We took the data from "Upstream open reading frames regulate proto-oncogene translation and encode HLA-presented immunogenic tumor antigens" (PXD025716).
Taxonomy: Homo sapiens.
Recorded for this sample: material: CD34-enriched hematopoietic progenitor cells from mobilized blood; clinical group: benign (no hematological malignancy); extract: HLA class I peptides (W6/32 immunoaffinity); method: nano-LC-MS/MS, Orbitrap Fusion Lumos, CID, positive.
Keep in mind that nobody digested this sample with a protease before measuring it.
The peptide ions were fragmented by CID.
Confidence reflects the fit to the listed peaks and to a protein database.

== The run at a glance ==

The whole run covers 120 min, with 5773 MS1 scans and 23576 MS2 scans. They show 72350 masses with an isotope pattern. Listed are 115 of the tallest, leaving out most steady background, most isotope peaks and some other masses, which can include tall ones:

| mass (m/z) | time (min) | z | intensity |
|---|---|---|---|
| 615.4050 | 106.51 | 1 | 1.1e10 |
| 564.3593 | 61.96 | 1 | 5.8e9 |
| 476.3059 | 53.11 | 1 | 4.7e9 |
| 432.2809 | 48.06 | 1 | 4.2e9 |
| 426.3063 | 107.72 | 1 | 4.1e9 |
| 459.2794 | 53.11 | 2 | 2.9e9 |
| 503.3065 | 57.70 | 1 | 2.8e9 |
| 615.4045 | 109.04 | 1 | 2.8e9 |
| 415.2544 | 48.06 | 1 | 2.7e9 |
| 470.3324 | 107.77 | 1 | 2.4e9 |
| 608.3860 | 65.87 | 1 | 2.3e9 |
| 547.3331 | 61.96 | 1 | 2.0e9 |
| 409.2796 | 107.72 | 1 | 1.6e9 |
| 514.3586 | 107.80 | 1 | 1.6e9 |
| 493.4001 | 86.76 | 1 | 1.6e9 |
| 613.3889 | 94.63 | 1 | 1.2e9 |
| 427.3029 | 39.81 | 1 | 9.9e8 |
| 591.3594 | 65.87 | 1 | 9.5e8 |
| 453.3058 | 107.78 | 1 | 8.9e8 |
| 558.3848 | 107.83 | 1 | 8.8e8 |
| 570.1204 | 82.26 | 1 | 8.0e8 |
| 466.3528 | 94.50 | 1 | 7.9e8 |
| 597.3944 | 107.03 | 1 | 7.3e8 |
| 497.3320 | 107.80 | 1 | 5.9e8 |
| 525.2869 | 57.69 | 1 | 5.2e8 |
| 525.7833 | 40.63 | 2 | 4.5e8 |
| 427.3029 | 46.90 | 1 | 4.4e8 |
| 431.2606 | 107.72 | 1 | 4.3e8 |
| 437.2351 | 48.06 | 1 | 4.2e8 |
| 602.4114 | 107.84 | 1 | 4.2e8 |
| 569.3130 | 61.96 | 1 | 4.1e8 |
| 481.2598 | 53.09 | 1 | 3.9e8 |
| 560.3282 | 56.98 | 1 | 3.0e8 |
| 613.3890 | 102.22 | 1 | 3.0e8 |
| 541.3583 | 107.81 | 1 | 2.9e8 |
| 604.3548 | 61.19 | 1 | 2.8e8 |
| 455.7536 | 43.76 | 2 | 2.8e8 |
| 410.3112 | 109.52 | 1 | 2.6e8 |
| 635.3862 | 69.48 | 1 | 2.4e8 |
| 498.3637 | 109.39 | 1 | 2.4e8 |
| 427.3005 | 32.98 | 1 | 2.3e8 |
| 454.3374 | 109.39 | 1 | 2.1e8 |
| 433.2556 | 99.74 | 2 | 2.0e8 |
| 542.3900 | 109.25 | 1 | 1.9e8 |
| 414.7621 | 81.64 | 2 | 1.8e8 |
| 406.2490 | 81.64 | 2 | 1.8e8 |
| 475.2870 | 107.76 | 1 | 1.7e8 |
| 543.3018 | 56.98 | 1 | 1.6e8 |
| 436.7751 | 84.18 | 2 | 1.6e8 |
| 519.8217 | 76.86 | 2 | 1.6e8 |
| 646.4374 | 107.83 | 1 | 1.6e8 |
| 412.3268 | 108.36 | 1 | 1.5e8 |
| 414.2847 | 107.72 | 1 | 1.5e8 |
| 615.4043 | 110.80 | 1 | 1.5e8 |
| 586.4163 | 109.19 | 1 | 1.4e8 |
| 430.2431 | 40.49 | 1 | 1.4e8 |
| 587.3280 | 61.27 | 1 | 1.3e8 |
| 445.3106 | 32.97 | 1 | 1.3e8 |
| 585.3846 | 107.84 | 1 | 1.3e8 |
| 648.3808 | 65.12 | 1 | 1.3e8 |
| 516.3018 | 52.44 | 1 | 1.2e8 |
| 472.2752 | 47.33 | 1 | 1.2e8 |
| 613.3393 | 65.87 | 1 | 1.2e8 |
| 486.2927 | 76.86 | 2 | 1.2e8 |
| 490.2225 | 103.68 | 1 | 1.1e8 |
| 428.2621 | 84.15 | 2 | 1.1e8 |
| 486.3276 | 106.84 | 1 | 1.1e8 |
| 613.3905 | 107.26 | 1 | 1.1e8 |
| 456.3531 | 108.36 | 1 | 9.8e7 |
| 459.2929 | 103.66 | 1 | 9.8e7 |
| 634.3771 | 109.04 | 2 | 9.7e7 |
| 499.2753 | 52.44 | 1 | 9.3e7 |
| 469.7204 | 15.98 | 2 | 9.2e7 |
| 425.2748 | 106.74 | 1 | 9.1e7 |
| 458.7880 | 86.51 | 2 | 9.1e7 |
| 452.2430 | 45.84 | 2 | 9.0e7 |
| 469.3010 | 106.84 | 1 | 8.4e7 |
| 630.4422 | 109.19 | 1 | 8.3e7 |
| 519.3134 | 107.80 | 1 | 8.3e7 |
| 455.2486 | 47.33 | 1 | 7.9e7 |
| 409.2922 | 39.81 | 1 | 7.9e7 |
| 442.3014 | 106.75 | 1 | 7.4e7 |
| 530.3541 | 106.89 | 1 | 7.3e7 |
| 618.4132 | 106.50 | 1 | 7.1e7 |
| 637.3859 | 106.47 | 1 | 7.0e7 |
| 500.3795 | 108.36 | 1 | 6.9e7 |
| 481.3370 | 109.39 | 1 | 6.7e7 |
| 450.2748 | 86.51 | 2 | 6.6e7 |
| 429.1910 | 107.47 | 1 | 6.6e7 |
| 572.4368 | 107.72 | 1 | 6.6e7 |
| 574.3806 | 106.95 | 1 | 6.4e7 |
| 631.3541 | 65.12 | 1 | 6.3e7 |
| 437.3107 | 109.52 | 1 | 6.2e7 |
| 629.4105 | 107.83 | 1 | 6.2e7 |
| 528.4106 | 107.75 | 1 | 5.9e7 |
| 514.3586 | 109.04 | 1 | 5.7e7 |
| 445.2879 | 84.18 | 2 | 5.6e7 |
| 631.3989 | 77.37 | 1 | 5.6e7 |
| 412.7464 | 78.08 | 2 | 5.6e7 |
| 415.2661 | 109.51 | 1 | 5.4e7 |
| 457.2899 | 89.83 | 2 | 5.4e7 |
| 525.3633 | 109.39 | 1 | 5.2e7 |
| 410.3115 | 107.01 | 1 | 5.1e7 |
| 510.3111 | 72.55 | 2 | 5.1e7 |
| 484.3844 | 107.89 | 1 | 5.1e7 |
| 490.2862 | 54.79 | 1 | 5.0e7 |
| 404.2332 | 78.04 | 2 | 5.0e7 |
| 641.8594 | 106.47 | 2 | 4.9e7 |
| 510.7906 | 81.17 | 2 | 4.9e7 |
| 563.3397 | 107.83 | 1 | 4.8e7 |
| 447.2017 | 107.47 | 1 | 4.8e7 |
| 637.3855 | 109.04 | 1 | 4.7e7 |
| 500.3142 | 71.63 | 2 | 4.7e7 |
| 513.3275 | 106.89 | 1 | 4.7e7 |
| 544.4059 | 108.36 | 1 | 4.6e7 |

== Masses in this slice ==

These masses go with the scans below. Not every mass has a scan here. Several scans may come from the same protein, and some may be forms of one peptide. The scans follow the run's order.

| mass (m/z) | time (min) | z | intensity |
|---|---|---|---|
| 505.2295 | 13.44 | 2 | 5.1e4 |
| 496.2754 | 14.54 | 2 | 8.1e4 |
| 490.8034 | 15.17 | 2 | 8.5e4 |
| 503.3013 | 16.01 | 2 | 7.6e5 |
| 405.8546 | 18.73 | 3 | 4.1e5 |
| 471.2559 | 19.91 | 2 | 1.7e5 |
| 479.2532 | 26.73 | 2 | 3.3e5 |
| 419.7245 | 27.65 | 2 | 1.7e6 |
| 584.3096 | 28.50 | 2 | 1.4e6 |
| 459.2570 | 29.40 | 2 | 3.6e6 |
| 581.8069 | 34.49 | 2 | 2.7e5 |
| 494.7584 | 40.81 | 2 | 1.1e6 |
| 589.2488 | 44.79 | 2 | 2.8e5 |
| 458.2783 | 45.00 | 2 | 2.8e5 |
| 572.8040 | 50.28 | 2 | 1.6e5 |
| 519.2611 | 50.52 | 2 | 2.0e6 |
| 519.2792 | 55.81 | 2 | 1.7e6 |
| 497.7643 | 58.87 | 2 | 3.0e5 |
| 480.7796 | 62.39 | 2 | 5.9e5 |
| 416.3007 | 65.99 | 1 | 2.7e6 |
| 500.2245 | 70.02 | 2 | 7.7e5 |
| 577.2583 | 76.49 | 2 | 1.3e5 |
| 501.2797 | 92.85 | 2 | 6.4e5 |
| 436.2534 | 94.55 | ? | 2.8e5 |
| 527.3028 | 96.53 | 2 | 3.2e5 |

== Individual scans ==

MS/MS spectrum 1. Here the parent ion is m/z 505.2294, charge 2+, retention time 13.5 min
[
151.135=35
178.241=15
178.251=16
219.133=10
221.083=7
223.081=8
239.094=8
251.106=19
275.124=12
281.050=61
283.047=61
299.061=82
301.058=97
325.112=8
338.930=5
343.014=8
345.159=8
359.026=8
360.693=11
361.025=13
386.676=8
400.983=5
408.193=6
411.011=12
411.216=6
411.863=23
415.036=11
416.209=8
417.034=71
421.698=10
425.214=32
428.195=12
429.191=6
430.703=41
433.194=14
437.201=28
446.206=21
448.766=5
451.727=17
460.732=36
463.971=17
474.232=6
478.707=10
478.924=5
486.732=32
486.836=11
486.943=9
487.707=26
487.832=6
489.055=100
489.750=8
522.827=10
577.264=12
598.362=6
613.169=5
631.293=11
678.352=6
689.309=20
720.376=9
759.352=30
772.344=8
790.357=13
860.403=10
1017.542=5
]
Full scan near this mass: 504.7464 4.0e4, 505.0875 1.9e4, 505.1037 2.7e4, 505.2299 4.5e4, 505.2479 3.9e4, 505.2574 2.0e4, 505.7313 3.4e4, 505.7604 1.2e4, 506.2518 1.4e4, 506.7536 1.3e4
Putative peptide: HHASPTQTM
ID confidence: 90%
Protein: ATP-dependent DNA helicase DDX31 (DDX31, Q9H8H2)
Fragment assignments: 251.106 = y2, 275.124 = b2, 421.698 = b8-H2O++, 430.703 = b8++, 433.194 = b4, 577.264 = y5, 631.293 = b6, 759.352 = b7, 860.403 = b8

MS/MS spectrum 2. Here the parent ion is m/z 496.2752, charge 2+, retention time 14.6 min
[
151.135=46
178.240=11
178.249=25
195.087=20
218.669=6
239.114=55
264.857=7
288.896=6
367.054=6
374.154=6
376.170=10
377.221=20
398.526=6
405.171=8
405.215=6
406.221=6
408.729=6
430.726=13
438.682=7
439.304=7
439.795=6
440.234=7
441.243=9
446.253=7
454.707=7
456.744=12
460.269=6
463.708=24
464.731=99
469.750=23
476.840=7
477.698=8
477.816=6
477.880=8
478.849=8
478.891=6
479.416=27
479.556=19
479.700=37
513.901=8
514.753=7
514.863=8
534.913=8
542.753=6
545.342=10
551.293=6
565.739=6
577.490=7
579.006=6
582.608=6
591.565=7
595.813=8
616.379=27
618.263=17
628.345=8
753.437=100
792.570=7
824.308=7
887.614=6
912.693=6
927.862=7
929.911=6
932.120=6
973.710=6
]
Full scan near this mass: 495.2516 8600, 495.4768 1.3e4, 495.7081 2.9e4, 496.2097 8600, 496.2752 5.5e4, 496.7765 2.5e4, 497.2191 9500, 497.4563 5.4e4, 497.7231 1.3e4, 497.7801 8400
Putative peptide: THHAARVSL
ID confidence: 80%
Not ruled out: THHGALRSI (prob. 20%)
Protein: Histone-lysine N-methyltransferase KMT5C (KMT5C, Q86Y97), if the peptide is right
Fragment assignments (top candidate): 239.114 = b2, 376.170 = b3, 377.221 = y7++, 430.726 = b8++, 545.342 = y5, 616.379 = y6, 753.437 = y7

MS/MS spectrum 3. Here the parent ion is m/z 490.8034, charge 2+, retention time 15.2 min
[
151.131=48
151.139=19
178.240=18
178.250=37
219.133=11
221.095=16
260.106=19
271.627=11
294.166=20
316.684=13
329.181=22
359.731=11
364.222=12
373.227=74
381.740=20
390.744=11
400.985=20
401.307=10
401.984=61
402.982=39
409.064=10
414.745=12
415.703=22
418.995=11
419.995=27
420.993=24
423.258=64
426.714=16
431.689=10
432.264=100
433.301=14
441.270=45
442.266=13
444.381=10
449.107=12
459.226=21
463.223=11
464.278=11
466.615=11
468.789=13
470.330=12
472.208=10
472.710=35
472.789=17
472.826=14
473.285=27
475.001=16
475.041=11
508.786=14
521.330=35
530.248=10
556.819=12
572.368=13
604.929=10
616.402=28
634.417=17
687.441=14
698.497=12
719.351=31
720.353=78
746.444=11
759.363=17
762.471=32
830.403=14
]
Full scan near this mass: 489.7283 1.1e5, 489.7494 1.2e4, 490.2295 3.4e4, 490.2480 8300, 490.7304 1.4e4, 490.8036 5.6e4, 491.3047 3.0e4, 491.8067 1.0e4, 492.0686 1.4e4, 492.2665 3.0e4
Putative peptide: HRVKIQTV
ID confidence: 99%
Protein: Cullin-3 (CUL3, Q13618)
Fragment assignments: 219.133 = y2, 294.166 = b2, 329.181 = y3-H2O, 373.227 = b6-NH3++, 381.740 = b6++, 423.258 = b7-H2O++, 432.264 = b7++, 442.266 = y4-H2O, 521.330 = b4, 616.402 = b5-H2O, 634.417 = b5, 687.441 = y6, 762.471 = b6

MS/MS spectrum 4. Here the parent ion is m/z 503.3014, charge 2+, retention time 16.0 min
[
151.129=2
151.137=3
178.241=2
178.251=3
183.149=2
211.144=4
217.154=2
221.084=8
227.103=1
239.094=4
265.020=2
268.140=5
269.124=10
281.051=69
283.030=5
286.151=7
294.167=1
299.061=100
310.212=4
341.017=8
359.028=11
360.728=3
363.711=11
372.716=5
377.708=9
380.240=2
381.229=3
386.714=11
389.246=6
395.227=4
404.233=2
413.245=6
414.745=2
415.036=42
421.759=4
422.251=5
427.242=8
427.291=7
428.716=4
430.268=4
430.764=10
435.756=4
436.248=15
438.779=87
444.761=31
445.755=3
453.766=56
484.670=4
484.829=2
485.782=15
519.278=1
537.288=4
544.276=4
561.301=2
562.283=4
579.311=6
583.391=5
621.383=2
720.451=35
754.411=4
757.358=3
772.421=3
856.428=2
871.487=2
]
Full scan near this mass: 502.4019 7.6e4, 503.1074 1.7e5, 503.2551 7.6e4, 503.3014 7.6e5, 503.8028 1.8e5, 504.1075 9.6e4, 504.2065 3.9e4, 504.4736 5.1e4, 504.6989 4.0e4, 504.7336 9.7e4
Putative peptide: ERHRPLVV
ID confidence: 99%
Protein: Protein CBFA2T3 (CBFA2T3, O75081)
Fragment assignments: 217.154 = y2, 268.140 = b2-H2O, 269.124 = b2-NH3, 286.151 = b2, 310.212 = internal-PLV, 360.728 = y6++, 386.714 = b6-NH3++, 395.227 = b6++, 427.291 = y4, 430.268 = y7-NH3++, 435.756 = b7-H2O++, 436.248 = b7-NH3++, 438.779 = y7++, 444.761 = b7++, 561.301 = b4-H2O, 562.283 = b4-NH3, 579.311 = b4, 583.391 = y5, 720.451 = y6, 772.421 = b6-NH3, 871.487 = b7-NH3

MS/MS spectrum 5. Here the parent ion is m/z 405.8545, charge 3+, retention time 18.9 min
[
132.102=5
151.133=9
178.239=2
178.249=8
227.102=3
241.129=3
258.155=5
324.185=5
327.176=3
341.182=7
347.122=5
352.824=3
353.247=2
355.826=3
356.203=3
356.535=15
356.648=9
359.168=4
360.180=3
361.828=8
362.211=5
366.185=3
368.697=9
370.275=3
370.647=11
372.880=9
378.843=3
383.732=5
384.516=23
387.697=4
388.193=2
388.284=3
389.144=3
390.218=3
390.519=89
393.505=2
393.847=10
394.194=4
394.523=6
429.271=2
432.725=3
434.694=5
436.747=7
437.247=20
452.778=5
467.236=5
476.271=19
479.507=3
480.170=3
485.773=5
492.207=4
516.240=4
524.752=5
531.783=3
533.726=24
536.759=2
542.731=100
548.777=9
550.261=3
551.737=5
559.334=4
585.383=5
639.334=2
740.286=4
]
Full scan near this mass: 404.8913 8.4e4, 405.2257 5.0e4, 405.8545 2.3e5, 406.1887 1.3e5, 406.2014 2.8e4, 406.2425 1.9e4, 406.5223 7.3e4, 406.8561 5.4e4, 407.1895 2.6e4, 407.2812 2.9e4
Putative peptide: LHPQENDCFI
ID confidence: 60%
Not ruled out: another sequence or form (prob. 40%)
Protein: E3 ubiquitin-protein ligase E3D (UBE3D, Q7Z6J8), if the peptide is right
Fragment assignments: 132.102 = y1, 360.180 = b6++, 476.271 = b4, 533.726 = b9-H2O++, 542.731 = b9++, 551.737 = y9++, 740.286 = y6

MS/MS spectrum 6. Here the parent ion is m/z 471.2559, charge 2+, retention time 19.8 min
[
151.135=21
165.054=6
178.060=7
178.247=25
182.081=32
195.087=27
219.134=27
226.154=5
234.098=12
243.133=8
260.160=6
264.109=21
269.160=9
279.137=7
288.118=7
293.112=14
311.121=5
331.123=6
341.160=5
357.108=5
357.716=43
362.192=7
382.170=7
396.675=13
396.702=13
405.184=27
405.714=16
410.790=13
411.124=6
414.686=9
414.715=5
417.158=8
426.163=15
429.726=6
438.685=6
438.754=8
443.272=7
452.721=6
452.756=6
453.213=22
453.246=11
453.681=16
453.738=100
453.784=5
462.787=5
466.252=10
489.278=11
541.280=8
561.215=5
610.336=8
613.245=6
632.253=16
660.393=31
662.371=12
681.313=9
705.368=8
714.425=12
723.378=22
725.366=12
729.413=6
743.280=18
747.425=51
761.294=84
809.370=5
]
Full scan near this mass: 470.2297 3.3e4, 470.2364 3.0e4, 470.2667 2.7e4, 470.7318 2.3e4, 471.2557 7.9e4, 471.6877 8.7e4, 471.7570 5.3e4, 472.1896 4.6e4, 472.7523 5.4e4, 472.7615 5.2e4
Putative peptide: GHSEKAISL
ID confidence: 99%
Protein: Nuclear exosome regulator NRDE2 (NRDE2, Q9H7Z3)
Fragment assignments: 195.087 = b2, 219.134 = y2, 264.109 = b3-H2O, 362.192 = b7++, 396.702 = b8-H2O++, 660.393 = y6, 705.368 = b7-H2O, 723.378 = b7, 729.413 = y7-H2O, 747.425 = y7

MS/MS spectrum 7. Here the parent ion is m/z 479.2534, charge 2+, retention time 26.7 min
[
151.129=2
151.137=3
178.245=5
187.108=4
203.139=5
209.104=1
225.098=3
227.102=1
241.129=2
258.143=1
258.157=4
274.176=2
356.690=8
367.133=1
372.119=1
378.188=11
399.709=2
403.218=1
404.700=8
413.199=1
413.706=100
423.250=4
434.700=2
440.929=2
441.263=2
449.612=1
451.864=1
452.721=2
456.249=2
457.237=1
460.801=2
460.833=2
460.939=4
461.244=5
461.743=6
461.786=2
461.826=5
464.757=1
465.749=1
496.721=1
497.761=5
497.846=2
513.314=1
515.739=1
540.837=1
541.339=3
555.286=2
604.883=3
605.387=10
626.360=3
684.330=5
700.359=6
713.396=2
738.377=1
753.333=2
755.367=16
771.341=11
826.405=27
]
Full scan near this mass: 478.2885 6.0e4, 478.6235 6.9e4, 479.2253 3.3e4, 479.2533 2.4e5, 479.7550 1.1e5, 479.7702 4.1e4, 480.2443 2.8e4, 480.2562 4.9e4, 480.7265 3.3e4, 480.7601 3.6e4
Putative peptide: TRPEAEAAL
ID confidence: 99%
Protein: Lymphocyte cytosolic protein 2 (LCP2, Q13094)
Fragment assignments: 203.139 = y2, 227.102 = internal-PE, 241.129 = b2-NH3, 258.157 = b2, 274.176 = y3, 378.188 = b7++, 403.218 = y4, 404.700 = b8-H2O++, 413.706 = b8++, 456.249 = y5-H2O, 555.286 = b5, 684.330 = b6, 755.367 = b7, 826.405 = b8

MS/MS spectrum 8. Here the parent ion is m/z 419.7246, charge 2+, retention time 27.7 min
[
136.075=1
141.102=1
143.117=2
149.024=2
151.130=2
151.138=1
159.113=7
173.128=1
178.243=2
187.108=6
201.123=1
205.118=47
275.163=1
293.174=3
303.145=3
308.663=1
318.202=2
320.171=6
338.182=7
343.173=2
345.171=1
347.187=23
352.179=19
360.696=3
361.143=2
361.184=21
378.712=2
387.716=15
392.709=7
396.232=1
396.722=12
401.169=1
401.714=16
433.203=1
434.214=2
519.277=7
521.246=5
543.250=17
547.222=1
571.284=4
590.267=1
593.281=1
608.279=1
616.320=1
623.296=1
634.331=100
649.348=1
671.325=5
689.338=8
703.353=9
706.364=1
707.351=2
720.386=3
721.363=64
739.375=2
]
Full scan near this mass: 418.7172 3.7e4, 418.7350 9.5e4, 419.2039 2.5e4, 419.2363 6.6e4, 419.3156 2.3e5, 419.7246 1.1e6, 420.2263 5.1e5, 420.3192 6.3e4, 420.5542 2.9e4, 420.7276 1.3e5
Putative peptide: YRGGSISV
ID confidence: 98%
Protein: Nucleolar and coiled-body phosphoprotein 1 (NOLC1, Q14978)
Fragment assignments: 136.075 = imm(Y), 173.128 = internal-SI-CO, 187.108 = y2-H2O, 201.123 = internal-SI, 205.118 = y2, 303.145 = b2-NH3, 308.663 = b6-H2O++, 318.202 = y3, 320.171 = b2, 352.179 = b7-H2O++, 361.184 = b7++, 434.214 = b4, 519.277 = y6, 521.246 = b5, 616.320 = b6-H2O, 634.331 = b6, 703.353 = b7-H2O, 721.363 = b7

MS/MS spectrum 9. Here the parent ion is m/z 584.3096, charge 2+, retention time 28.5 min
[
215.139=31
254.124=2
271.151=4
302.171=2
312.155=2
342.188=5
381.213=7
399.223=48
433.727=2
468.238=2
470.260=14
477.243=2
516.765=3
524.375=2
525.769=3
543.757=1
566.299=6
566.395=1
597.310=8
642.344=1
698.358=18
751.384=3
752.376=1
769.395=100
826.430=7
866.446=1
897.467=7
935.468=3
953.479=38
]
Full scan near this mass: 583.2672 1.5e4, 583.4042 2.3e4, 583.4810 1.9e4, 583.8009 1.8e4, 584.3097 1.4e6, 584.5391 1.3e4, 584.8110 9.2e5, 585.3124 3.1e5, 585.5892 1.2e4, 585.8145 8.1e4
Putative peptide: NRAPSATAPSPV
ID confidence: 99%
Protein: Programmed cell death 6-interacting protein (PDCD6IP, Q8WUM4)
Fragment assignments: 215.139 = y2, 254.124 = b2-NH3, 271.151 = b2, 302.171 = y3, 342.188 = b3, 381.213 = y4-H2O, 399.223 = y4, 433.727 = b9++, 468.238 = b10-H2O++, 470.260 = y5, 477.243 = b10++, 516.765 = b11-H2O++, 525.769 = b11++, 597.310 = b6, 642.344 = y7, 698.358 = b7, 751.384 = b8-H2O, 769.395 = b8, 826.430 = y9, 866.446 = b9, 897.467 = y10, 935.468 = b10-H2O, 953.479 = b10

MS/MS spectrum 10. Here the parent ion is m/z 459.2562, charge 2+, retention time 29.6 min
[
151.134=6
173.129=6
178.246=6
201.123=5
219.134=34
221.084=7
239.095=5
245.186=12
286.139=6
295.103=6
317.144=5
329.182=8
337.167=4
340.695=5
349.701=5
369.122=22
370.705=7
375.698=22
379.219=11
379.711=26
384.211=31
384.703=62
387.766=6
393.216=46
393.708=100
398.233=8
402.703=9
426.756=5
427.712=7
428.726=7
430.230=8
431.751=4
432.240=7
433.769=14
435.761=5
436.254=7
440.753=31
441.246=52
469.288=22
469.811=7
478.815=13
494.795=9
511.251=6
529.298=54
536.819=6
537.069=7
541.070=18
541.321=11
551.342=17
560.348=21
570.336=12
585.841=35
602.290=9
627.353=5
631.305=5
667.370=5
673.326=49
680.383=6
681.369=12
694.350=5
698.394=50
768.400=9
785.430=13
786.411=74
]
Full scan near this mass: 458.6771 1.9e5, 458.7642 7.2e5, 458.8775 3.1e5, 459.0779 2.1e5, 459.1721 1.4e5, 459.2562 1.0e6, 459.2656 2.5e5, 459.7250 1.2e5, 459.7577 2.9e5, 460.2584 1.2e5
Putative peptide: TREAGSALL
ID confidence: 55%
Not ruled out: RTTNEAIL (prob. 35%)
Protein: Cyclin-A2 (CCNA2, P20248), if the peptide is right
Fragment assignments (top candidate): 245.186 = y2, 329.182 = internal-GSAL, 337.167 = b7++, 384.703 = b8-H2O++, 393.708 = b8++, 602.290 = b6, 673.326 = b7, 768.400 = b8-H2O, 786.411 = b8
Further peaks fit a co-eluting peptide: QRAITGASL [z=2] - 219.134 = y2, 469.288 = b4, 570.336 = b5, 627.353 = b6, 698.394 = b7, 785.430 = b8

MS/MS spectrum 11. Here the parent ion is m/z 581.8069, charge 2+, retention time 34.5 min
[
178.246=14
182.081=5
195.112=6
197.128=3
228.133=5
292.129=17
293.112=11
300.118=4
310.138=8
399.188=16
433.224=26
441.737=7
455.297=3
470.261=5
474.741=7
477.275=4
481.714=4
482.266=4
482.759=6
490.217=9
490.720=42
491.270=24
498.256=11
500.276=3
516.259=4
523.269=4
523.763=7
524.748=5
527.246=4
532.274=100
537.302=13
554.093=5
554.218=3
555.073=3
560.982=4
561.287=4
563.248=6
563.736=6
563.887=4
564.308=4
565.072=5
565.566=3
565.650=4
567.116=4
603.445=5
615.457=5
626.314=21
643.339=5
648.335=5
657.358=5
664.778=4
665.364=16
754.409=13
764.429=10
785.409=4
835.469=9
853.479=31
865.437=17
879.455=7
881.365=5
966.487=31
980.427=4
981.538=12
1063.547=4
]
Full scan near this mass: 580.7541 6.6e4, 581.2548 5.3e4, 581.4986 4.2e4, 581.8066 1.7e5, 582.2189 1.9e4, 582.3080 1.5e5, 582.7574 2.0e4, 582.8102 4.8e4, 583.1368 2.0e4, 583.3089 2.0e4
Putative peptide: VPSDVQKVQY
ID confidence: 99%
Protein: Multiple C2 and transmembrane domain-containing protein 2 (MCTP2, Q6DN12)
Fragment assignments: 182.081 = y1, 197.128 = b2, 228.133 = internal-VQ, 292.129 = y2-H2O, 293.112 = y2-NH3, 300.118 = internal-PSD, 310.138 = y2, 399.188 = b4, 455.297 = internal-VQKV, 470.261 = a5, 474.741 = y8-H2O++, 482.266 = b9-H2O++, 482.759 = b9-NH3++, 491.270 = b9++, 498.256 = b5, 523.269 = y9-H2O++, 523.763 = y9-NH3++, 527.246 = internal-PSDVQ, 532.274 = y9++, 537.302 = y4, 626.314 = b6, 648.335 = y5-NH3, 665.364 = y5, 754.409 = b7, 764.429 = y6, 835.469 = b8-H2O, 853.479 = b8, 879.455 = y7, 966.487 = y8, 981.538 = b9, 1063.547 = y9

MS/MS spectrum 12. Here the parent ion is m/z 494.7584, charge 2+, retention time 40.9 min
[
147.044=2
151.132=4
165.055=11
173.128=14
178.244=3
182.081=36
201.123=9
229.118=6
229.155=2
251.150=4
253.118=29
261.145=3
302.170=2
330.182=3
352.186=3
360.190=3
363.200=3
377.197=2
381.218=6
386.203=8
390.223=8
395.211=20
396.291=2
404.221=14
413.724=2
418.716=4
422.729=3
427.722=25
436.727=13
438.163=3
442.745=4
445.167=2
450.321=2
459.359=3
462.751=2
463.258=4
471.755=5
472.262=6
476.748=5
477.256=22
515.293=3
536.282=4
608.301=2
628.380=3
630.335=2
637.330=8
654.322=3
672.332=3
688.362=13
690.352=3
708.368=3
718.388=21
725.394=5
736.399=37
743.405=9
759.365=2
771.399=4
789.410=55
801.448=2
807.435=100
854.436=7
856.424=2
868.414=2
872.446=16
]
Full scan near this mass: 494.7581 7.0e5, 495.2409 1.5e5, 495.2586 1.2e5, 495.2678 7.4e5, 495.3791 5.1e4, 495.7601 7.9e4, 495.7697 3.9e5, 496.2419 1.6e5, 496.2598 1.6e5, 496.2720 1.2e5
Putative peptide: AVHDITVAY
ID confidence: 99%
Protein: Lysocardiolipin acyltransferase 1 (LCLAT1, Q6UWP7)
Fragment assignments: 182.081 = y1, 229.118 = internal-DI, 253.118 = y2, 352.186 = y3, 404.221 = b8++, 536.282 = b5, 637.330 = b6, 718.388 = b7-H2O, 736.399 = b7, 807.435 = b8
Further peaks fit a co-eluting peptide: SLTGRLDEV [z=2] - 201.123 = b2, 302.170 = b3, 515.293 = b5, 628.380 = b6, 688.362 = y6, 743.405 = b7, 789.410 = y7, 872.446 = b8

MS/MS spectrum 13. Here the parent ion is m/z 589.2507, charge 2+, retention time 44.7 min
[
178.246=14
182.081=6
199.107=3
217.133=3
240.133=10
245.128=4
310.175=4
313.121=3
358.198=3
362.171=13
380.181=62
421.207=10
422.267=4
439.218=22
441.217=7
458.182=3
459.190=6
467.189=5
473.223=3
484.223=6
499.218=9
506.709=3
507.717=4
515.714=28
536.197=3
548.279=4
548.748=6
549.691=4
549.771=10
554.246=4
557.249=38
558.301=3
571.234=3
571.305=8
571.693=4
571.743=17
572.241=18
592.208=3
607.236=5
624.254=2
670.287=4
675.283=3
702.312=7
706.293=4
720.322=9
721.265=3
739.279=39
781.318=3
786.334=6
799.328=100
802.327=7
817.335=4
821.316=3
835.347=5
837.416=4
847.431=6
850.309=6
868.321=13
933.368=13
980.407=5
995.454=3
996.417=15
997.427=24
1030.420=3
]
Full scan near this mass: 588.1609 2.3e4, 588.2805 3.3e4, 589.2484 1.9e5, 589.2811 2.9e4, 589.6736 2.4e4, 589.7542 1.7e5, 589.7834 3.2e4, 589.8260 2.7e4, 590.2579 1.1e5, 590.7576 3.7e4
Putative peptide: FPM[+15.9949]TMDEKY
ID confidence: 80%
Not ruled out: FPMTM[+15.9949]DEKY (prob. 20%)
Protein: Cullin-3 (CUL3, Q13618)
Fragment assignments (top candidate): 182.081 = y1, 217.133 = a2, 245.128 = b2, 310.175 = y2, 421.207 = y3-H2O, 439.218 = y3, 458.182 = y7-H2O++, 467.189 = y7++, 506.709 = y8-H2O++, 515.714 = y8++, 554.246 = y4, 557.249 = prec-CH4SO++, 592.208 = internal-PM[+15.9949]TMD, 624.254 = b5, 675.283 = b6-CH4SO, 721.265 = b6-H2O, 739.279 = b6, 786.334 = y6, 850.309 = b7-H2O, 868.321 = b7, 933.368 = y7, 996.417 = b8, 1030.420 = y8
Further peaks fit a co-eluting peptide: M[+15.9949]PVDPNEPTY [z=2] - 380.181 = y3, 459.190 = b4, 670.287 = b6, 720.322 = y6, 799.328 = b7, 835.347 = y7, 997.427 = b9

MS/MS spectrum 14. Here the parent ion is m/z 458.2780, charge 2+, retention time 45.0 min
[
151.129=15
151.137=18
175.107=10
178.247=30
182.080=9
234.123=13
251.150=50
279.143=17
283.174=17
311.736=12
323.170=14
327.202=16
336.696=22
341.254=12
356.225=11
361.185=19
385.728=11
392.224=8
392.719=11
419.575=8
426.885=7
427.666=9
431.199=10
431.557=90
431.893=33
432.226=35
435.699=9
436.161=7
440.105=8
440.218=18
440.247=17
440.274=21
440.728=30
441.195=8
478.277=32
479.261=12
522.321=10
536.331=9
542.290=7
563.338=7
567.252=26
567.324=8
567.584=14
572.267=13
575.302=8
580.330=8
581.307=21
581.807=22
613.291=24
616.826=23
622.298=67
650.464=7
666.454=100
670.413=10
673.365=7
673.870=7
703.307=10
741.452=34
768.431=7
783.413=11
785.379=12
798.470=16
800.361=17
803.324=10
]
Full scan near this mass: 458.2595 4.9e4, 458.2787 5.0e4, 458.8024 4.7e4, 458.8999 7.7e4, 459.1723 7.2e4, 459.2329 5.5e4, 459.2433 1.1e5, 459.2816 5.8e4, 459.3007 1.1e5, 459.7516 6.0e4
Putative peptide: KVITDIAGV
ID confidence: 80%
Not ruled out: VLKLSEAGV (prob. 10%)
Protein: Replication factor C subunit 4 (RFC4, P35249), if the peptide is right
Fragment assignments (top candidate): 175.107 = y2, 341.254 = b3, 575.302 = y6, 670.413 = b6, 741.452 = b7, 798.470 = b8
Further peaks fit a co-eluting peptide: NHILPPMDHSTI [z=3] - 478.277 = b4, 572.267 = y5, 703.307 = y6, 800.361 = y7

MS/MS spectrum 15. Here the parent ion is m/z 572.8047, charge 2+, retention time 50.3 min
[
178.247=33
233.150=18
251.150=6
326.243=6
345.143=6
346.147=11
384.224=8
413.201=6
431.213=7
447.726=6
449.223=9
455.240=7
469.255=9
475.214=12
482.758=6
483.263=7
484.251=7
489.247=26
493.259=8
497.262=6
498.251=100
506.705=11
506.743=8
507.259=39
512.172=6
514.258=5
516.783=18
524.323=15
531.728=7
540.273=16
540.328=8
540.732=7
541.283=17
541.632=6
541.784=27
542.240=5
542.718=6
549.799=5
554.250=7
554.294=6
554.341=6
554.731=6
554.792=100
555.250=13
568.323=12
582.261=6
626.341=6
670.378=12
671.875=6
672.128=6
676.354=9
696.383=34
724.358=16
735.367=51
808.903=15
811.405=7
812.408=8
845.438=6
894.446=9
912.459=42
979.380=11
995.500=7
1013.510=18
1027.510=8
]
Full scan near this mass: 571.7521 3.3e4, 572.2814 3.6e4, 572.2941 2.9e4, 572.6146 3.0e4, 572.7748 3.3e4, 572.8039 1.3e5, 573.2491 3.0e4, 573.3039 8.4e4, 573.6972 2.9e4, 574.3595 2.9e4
Putative peptide: IHAFVQDTTL
ID confidence: 99%
Protein: Cap-specific mRNA (nucleoside-2'-O-)-methyltransferase 1 (CMTR1, Q8N1G2)
Fragment assignments: 233.150 = y2, 251.150 = b2, 431.213 = y4-H2O, 447.726 = b8-H2O++, 449.223 = y4, 455.240 = internal-HAFV, 469.255 = b4, 498.251 = b9-H2O++, 507.259 = b9++, 540.328 = a5, 568.323 = b5, 676.354 = y6, 696.383 = b6, 811.405 = b7, 894.446 = y8, 912.459 = b8, 995.500 = b9-H2O, 1013.510 = b9

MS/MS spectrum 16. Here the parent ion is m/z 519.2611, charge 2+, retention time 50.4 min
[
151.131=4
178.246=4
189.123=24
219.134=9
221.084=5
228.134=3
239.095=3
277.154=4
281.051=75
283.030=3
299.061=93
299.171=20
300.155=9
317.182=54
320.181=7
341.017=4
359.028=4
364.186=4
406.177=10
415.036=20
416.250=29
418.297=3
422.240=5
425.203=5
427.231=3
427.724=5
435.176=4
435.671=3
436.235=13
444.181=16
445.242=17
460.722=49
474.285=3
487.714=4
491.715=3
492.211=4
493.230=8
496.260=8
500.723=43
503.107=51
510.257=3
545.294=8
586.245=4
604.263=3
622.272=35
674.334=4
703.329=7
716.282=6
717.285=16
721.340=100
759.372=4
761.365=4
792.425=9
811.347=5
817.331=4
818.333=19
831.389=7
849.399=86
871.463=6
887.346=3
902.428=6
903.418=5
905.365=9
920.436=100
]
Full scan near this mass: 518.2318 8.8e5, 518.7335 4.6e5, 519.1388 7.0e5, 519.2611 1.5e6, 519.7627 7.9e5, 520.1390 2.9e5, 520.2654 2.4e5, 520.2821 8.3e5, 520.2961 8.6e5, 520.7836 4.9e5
Putative peptide: YLSEEVQAV
ID confidence: 99%
Protein: Ubiquitin carboxyl-terminal hydrolase 39 (USP39, Q53GS9)
Fragment assignments: 189.123 = y2, 228.134 = internal-VQ, 277.154 = b2, 299.171 = y3-H2O, 300.155 = y3-NH3, 317.182 = y3, 364.186 = b3, 416.250 = y4, 493.230 = b4, 510.257 = prec-H2O++, 545.294 = y5, 604.263 = b5-H2O, 622.272 = b5, 674.334 = y6, 703.329 = b6-H2O, 721.340 = b6, 761.365 = y7, 831.389 = b7-H2O, 849.399 = b7, 902.428 = b8-H2O, 920.436 = b8

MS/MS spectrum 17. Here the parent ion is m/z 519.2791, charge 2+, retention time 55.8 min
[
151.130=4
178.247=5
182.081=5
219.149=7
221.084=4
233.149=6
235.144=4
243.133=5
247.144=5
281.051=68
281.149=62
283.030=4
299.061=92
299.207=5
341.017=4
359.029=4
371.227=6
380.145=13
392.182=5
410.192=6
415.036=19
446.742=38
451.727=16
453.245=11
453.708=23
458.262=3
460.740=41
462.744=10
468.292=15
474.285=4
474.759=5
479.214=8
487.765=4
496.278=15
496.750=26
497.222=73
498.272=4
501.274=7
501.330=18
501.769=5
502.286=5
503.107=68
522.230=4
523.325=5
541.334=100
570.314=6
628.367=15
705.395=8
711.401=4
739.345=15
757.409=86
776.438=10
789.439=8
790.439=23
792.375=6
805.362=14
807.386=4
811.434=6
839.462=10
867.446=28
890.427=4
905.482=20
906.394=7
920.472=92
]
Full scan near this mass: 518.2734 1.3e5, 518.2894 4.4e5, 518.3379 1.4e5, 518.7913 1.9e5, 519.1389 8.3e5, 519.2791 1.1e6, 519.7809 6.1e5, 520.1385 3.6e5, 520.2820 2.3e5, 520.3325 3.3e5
Putative peptide: GLKELSEYV
ID confidence: 99%
Protein: eIF5-mimic protein 2 (BZW1, Q7L1Q6)
Fragment assignments: 243.133 = internal-EL, 281.149 = y2, 299.207 = b3, 371.227 = internal-LKE, 380.145 = internal-SEY, 392.182 = y3-H2O, 410.192 = y3, 458.262 = internal-KELS, 460.740 = b8++, 479.214 = y4-H2O, 497.222 = y4, 523.325 = b5-H2O, 541.334 = b5, 628.367 = b6, 739.345 = y6, 757.409 = b7, 867.446 = y7, 920.472 = b8

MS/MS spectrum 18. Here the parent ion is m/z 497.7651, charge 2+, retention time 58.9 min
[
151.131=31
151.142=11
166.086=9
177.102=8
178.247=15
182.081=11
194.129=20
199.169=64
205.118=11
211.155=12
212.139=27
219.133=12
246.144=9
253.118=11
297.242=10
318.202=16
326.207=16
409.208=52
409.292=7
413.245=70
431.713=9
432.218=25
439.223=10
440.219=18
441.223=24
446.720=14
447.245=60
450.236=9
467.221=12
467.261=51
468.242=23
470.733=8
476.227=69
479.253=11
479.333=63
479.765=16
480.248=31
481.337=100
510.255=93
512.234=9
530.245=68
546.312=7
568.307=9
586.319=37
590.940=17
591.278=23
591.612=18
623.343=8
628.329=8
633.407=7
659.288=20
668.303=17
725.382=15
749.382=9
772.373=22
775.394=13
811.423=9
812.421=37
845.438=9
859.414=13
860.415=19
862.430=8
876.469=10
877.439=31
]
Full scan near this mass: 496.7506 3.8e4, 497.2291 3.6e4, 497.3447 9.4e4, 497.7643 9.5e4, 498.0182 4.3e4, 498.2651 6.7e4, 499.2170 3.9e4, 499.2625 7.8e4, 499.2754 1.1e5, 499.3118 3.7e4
Putative peptide: GLNSLTYQV
ID confidence: 99%
Protein: Beta-1,4-galactosyltransferase 1 (B4GALT1, P15291)
Fragment assignments: 246.144 = y2, 409.208 = y3, 467.261 = b5-H2O, 468.242 = b5-NH3, 510.255 = y4, 568.307 = b6-H2O, 586.319 = b6, 623.343 = y5, 749.382 = b7, 860.415 = b8-NH3, 877.439 = b8

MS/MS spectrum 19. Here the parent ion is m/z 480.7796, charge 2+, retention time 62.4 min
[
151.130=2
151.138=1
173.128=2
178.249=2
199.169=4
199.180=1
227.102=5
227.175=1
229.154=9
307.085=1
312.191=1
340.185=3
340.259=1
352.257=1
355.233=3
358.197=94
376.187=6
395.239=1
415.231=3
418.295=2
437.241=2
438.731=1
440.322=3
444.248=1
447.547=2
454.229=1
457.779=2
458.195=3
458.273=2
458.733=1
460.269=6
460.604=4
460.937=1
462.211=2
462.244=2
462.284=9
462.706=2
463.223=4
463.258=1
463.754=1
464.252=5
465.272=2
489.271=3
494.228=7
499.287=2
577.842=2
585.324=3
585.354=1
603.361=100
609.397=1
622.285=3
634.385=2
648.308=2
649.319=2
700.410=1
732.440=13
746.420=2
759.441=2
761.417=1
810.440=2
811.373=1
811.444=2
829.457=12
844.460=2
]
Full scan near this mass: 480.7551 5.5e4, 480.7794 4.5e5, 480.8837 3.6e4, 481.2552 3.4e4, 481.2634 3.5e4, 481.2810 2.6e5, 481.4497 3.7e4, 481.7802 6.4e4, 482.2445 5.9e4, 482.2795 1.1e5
Putative peptide: HPALAIPEL
ID confidence: 90%
Protein: Glycogen phosphorylase, liver form (PYGL, P06737)
Fragment assignments: 227.102 = internal-PE, 340.185 = y3-H2O, 358.197 = y3, 415.231 = b8++, 585.354 = b6-H2O, 603.361 = b6, 700.410 = b7, 811.444 = b8-H2O, 829.457 = b8

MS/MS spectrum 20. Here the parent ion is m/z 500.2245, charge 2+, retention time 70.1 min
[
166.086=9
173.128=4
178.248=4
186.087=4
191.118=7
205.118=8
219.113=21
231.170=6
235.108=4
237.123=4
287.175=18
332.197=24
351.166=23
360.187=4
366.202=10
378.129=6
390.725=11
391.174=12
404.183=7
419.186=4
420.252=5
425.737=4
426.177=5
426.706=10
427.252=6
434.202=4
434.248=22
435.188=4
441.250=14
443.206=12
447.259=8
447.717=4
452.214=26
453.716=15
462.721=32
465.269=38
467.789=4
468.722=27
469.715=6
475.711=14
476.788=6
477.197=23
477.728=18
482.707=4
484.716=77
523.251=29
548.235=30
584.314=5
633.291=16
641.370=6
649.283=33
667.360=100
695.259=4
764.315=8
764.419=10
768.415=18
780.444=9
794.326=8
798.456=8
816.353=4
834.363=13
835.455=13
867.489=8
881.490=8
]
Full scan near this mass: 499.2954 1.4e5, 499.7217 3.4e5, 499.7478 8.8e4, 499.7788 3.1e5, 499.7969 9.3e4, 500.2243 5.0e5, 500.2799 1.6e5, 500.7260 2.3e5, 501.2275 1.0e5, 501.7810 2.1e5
Putative peptide: DFDVATGQF
ID confidence: 99%
Protein: Complement C1q tumor necrosis factor-related protein 4 (C1QTNF4, Q9BXJ3)
Fragment assignments: 166.086 = y1, 235.108 = a2, 351.166 = y3, 378.129 = b3, 434.202 = y4-H2O, 435.188 = y4-NH3, 452.214 = y4, 477.197 = b4, 523.251 = y5, 548.235 = b5, 649.283 = b6, 816.353 = b8-H2O, 834.363 = b8

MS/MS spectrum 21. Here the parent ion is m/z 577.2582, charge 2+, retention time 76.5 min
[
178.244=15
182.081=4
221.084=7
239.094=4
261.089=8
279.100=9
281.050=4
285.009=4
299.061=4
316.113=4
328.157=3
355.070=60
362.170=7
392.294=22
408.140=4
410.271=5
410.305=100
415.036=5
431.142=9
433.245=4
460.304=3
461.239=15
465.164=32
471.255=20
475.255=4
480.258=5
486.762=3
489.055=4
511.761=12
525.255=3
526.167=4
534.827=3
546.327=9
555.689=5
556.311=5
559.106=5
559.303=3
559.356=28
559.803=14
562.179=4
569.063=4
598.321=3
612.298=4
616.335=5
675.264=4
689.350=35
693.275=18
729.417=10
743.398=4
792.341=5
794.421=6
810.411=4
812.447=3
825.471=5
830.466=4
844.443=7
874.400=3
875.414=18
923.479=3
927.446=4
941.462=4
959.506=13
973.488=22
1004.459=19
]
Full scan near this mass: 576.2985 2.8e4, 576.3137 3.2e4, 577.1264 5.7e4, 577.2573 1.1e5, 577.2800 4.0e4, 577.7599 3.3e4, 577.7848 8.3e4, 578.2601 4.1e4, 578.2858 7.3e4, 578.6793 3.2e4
Putative peptide: VFDVLDGEEM
ID confidence: 99%
Protein: Cap-specific mRNA (nucleoside-2'-O-)-methyltransferase 1 (CMTR1, Q8N1G2)
Fragment assignments: 261.089 = y2-H2O, 279.100 = y2, 316.113 = internal-GEE, 362.170 = b3, 408.140 = y3, 431.142 = internal-DGEE, 433.245 = a4, 461.239 = b4, 465.164 = y4, 475.255 = internal-FDVL, 556.311 = b5-H2O, 562.179 = y5-H2O, 675.264 = y6-H2O, 689.350 = b6, 693.275 = y6, 792.341 = y7, 875.414 = b8, 1004.459 = b9

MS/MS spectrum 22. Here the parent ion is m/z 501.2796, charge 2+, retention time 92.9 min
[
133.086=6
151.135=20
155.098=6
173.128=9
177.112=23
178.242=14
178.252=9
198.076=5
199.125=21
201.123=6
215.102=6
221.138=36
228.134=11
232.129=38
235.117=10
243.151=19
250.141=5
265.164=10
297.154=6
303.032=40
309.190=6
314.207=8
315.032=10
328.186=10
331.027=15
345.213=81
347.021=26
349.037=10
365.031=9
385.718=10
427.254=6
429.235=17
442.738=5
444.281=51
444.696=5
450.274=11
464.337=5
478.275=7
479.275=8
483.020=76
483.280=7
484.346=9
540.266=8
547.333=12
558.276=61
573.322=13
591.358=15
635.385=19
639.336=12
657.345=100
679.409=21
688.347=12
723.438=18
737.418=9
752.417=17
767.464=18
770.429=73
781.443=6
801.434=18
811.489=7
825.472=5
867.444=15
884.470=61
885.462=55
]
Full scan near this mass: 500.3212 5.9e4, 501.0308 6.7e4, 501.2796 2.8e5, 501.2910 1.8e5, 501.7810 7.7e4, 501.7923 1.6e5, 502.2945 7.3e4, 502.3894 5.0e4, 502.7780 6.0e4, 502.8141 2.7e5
Putative peptide: SLLDEVLNV
ID confidence: 99%
Protein: Cdc42 effector protein 3 (CDC42EP3, Q9UKI2)
Fragment assignments: 173.128 = a2, 201.123 = b2, 215.102 = y2-NH3, 228.134 = internal-LN, 232.129 = y2, 314.207 = b3, 328.186 = y3-NH3, 345.213 = y3, 427.254 = y4-NH3, 429.235 = b4, 444.281 = y4, 540.266 = b5-H2O, 558.276 = b5, 573.322 = y5, 639.336 = b6-H2O, 657.345 = b6, 688.347 = y6, 752.417 = b7-H2O, 770.429 = b7, 801.434 = y7, 867.444 = b8-NH3, 884.470 = b8

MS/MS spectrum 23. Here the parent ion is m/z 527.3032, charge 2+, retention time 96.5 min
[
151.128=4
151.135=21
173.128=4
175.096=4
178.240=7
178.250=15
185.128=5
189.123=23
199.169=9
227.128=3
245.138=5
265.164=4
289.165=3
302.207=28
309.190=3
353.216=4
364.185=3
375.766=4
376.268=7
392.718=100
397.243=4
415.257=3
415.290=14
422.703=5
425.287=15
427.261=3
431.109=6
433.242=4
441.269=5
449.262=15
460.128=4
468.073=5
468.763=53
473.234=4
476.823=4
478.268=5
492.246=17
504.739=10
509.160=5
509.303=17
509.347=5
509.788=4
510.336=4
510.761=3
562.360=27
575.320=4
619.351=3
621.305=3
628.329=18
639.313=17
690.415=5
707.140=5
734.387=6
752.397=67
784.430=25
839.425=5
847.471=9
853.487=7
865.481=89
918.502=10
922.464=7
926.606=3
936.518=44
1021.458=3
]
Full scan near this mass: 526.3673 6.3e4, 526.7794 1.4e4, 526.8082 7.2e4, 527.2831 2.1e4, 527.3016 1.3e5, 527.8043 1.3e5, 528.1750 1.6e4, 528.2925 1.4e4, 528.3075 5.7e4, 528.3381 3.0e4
Putative peptide: SIYQFLIAV
ID confidence: 99%
Protein: Flap endonuclease 1 (FEN1, P39748)
Fragment assignments: 173.128 = a2, 185.128 = internal-IA, 189.123 = y2, 302.207 = y3, 364.185 = b3, 415.290 = y4, 492.246 = b4, 562.360 = y5, 621.305 = b5-H2O, 639.313 = b5, 690.415 = y6, 734.387 = b6-H2O, 752.397 = b6, 847.471 = b7-H2O, 853.487 = y7, 865.481 = b7, 918.502 = b8-H2O, 936.518 = b8

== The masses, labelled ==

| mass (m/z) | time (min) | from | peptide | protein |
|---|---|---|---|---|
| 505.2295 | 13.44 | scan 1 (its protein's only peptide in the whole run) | HHASPTQTM | DDX31 (rests on one peptide) |
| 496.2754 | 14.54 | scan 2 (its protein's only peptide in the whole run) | THHAARVSL (uncertain) | KMT5C, if the peptide is right (rests on one peptide) |
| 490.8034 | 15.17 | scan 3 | HRVKIQTV | CUL3 |
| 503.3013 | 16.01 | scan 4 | ERHRPLVV | CBFA2T3 |
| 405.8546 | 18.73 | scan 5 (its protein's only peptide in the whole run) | LHPQENDCFI (uncertain) | UBE3D, if the peptide is right (rests on one peptide) |
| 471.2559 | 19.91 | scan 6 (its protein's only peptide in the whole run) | GHSEKAISL | NRDE2 (rests on one peptide) |
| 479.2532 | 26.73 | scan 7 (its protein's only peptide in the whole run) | TRPEAEAAL | LCP2 (rests on one peptide) |
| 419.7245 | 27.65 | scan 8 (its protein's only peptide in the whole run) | YRGGSISV | NOLC1 (rests on one peptide) |
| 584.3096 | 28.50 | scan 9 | NRAPSATAPSPV | PDCD6IP |
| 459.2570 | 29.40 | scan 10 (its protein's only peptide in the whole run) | TREAGSALL (uncertain) | CCNA2, if the peptide is right (rests on one peptide) |
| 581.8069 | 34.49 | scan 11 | VPSDVQKVQY | MCTP2 |
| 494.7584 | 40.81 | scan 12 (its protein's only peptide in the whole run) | AVHDITVAY | LCLAT1 (rests on one peptide) |
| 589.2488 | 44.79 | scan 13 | FPM[+15.9949]TMDEKY (site uncertain) | CUL3 |
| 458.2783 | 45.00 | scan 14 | KVITDIAGV (uncertain) | RFC4, if the peptide is right |
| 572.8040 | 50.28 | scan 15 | IHAFVQDTTL | CMTR1 |
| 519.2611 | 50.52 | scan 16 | YLSEEVQAV | USP39 |
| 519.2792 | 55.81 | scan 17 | GLKELSEYV | BZW1 |
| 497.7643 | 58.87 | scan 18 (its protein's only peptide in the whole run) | GLNSLTYQV | B4GALT1 (rests on one peptide) |
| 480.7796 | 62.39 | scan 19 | HPALAIPEL | PYGL |
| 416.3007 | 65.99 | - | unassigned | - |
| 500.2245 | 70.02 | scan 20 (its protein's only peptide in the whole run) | DFDVATGQF | C1QTNF4 (rests on one peptide) |
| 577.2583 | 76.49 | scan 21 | VFDVLDGEEM | CMTR1 |
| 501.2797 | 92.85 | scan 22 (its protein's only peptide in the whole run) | SLLDEVLNV | CDC42EP3 (rests on one peptide) |
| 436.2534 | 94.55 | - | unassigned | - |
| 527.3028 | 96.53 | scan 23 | SIYQFLIAV | FEN1 |

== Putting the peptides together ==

- Scans 3 and 13: 2 peptides of Cullin-3 (CUL3, Q13618). These scans cover residues 21-29 and 670-677 of its 768 residues.
- Scans 15 and 21: 2 peptides of Cap-specific mRNA (nucleoside-2'-O-)-methyltransferase 1 (CMTR1, Q8N1G2). These scans cover residues 205-214 and 514-523 of its 835 residues.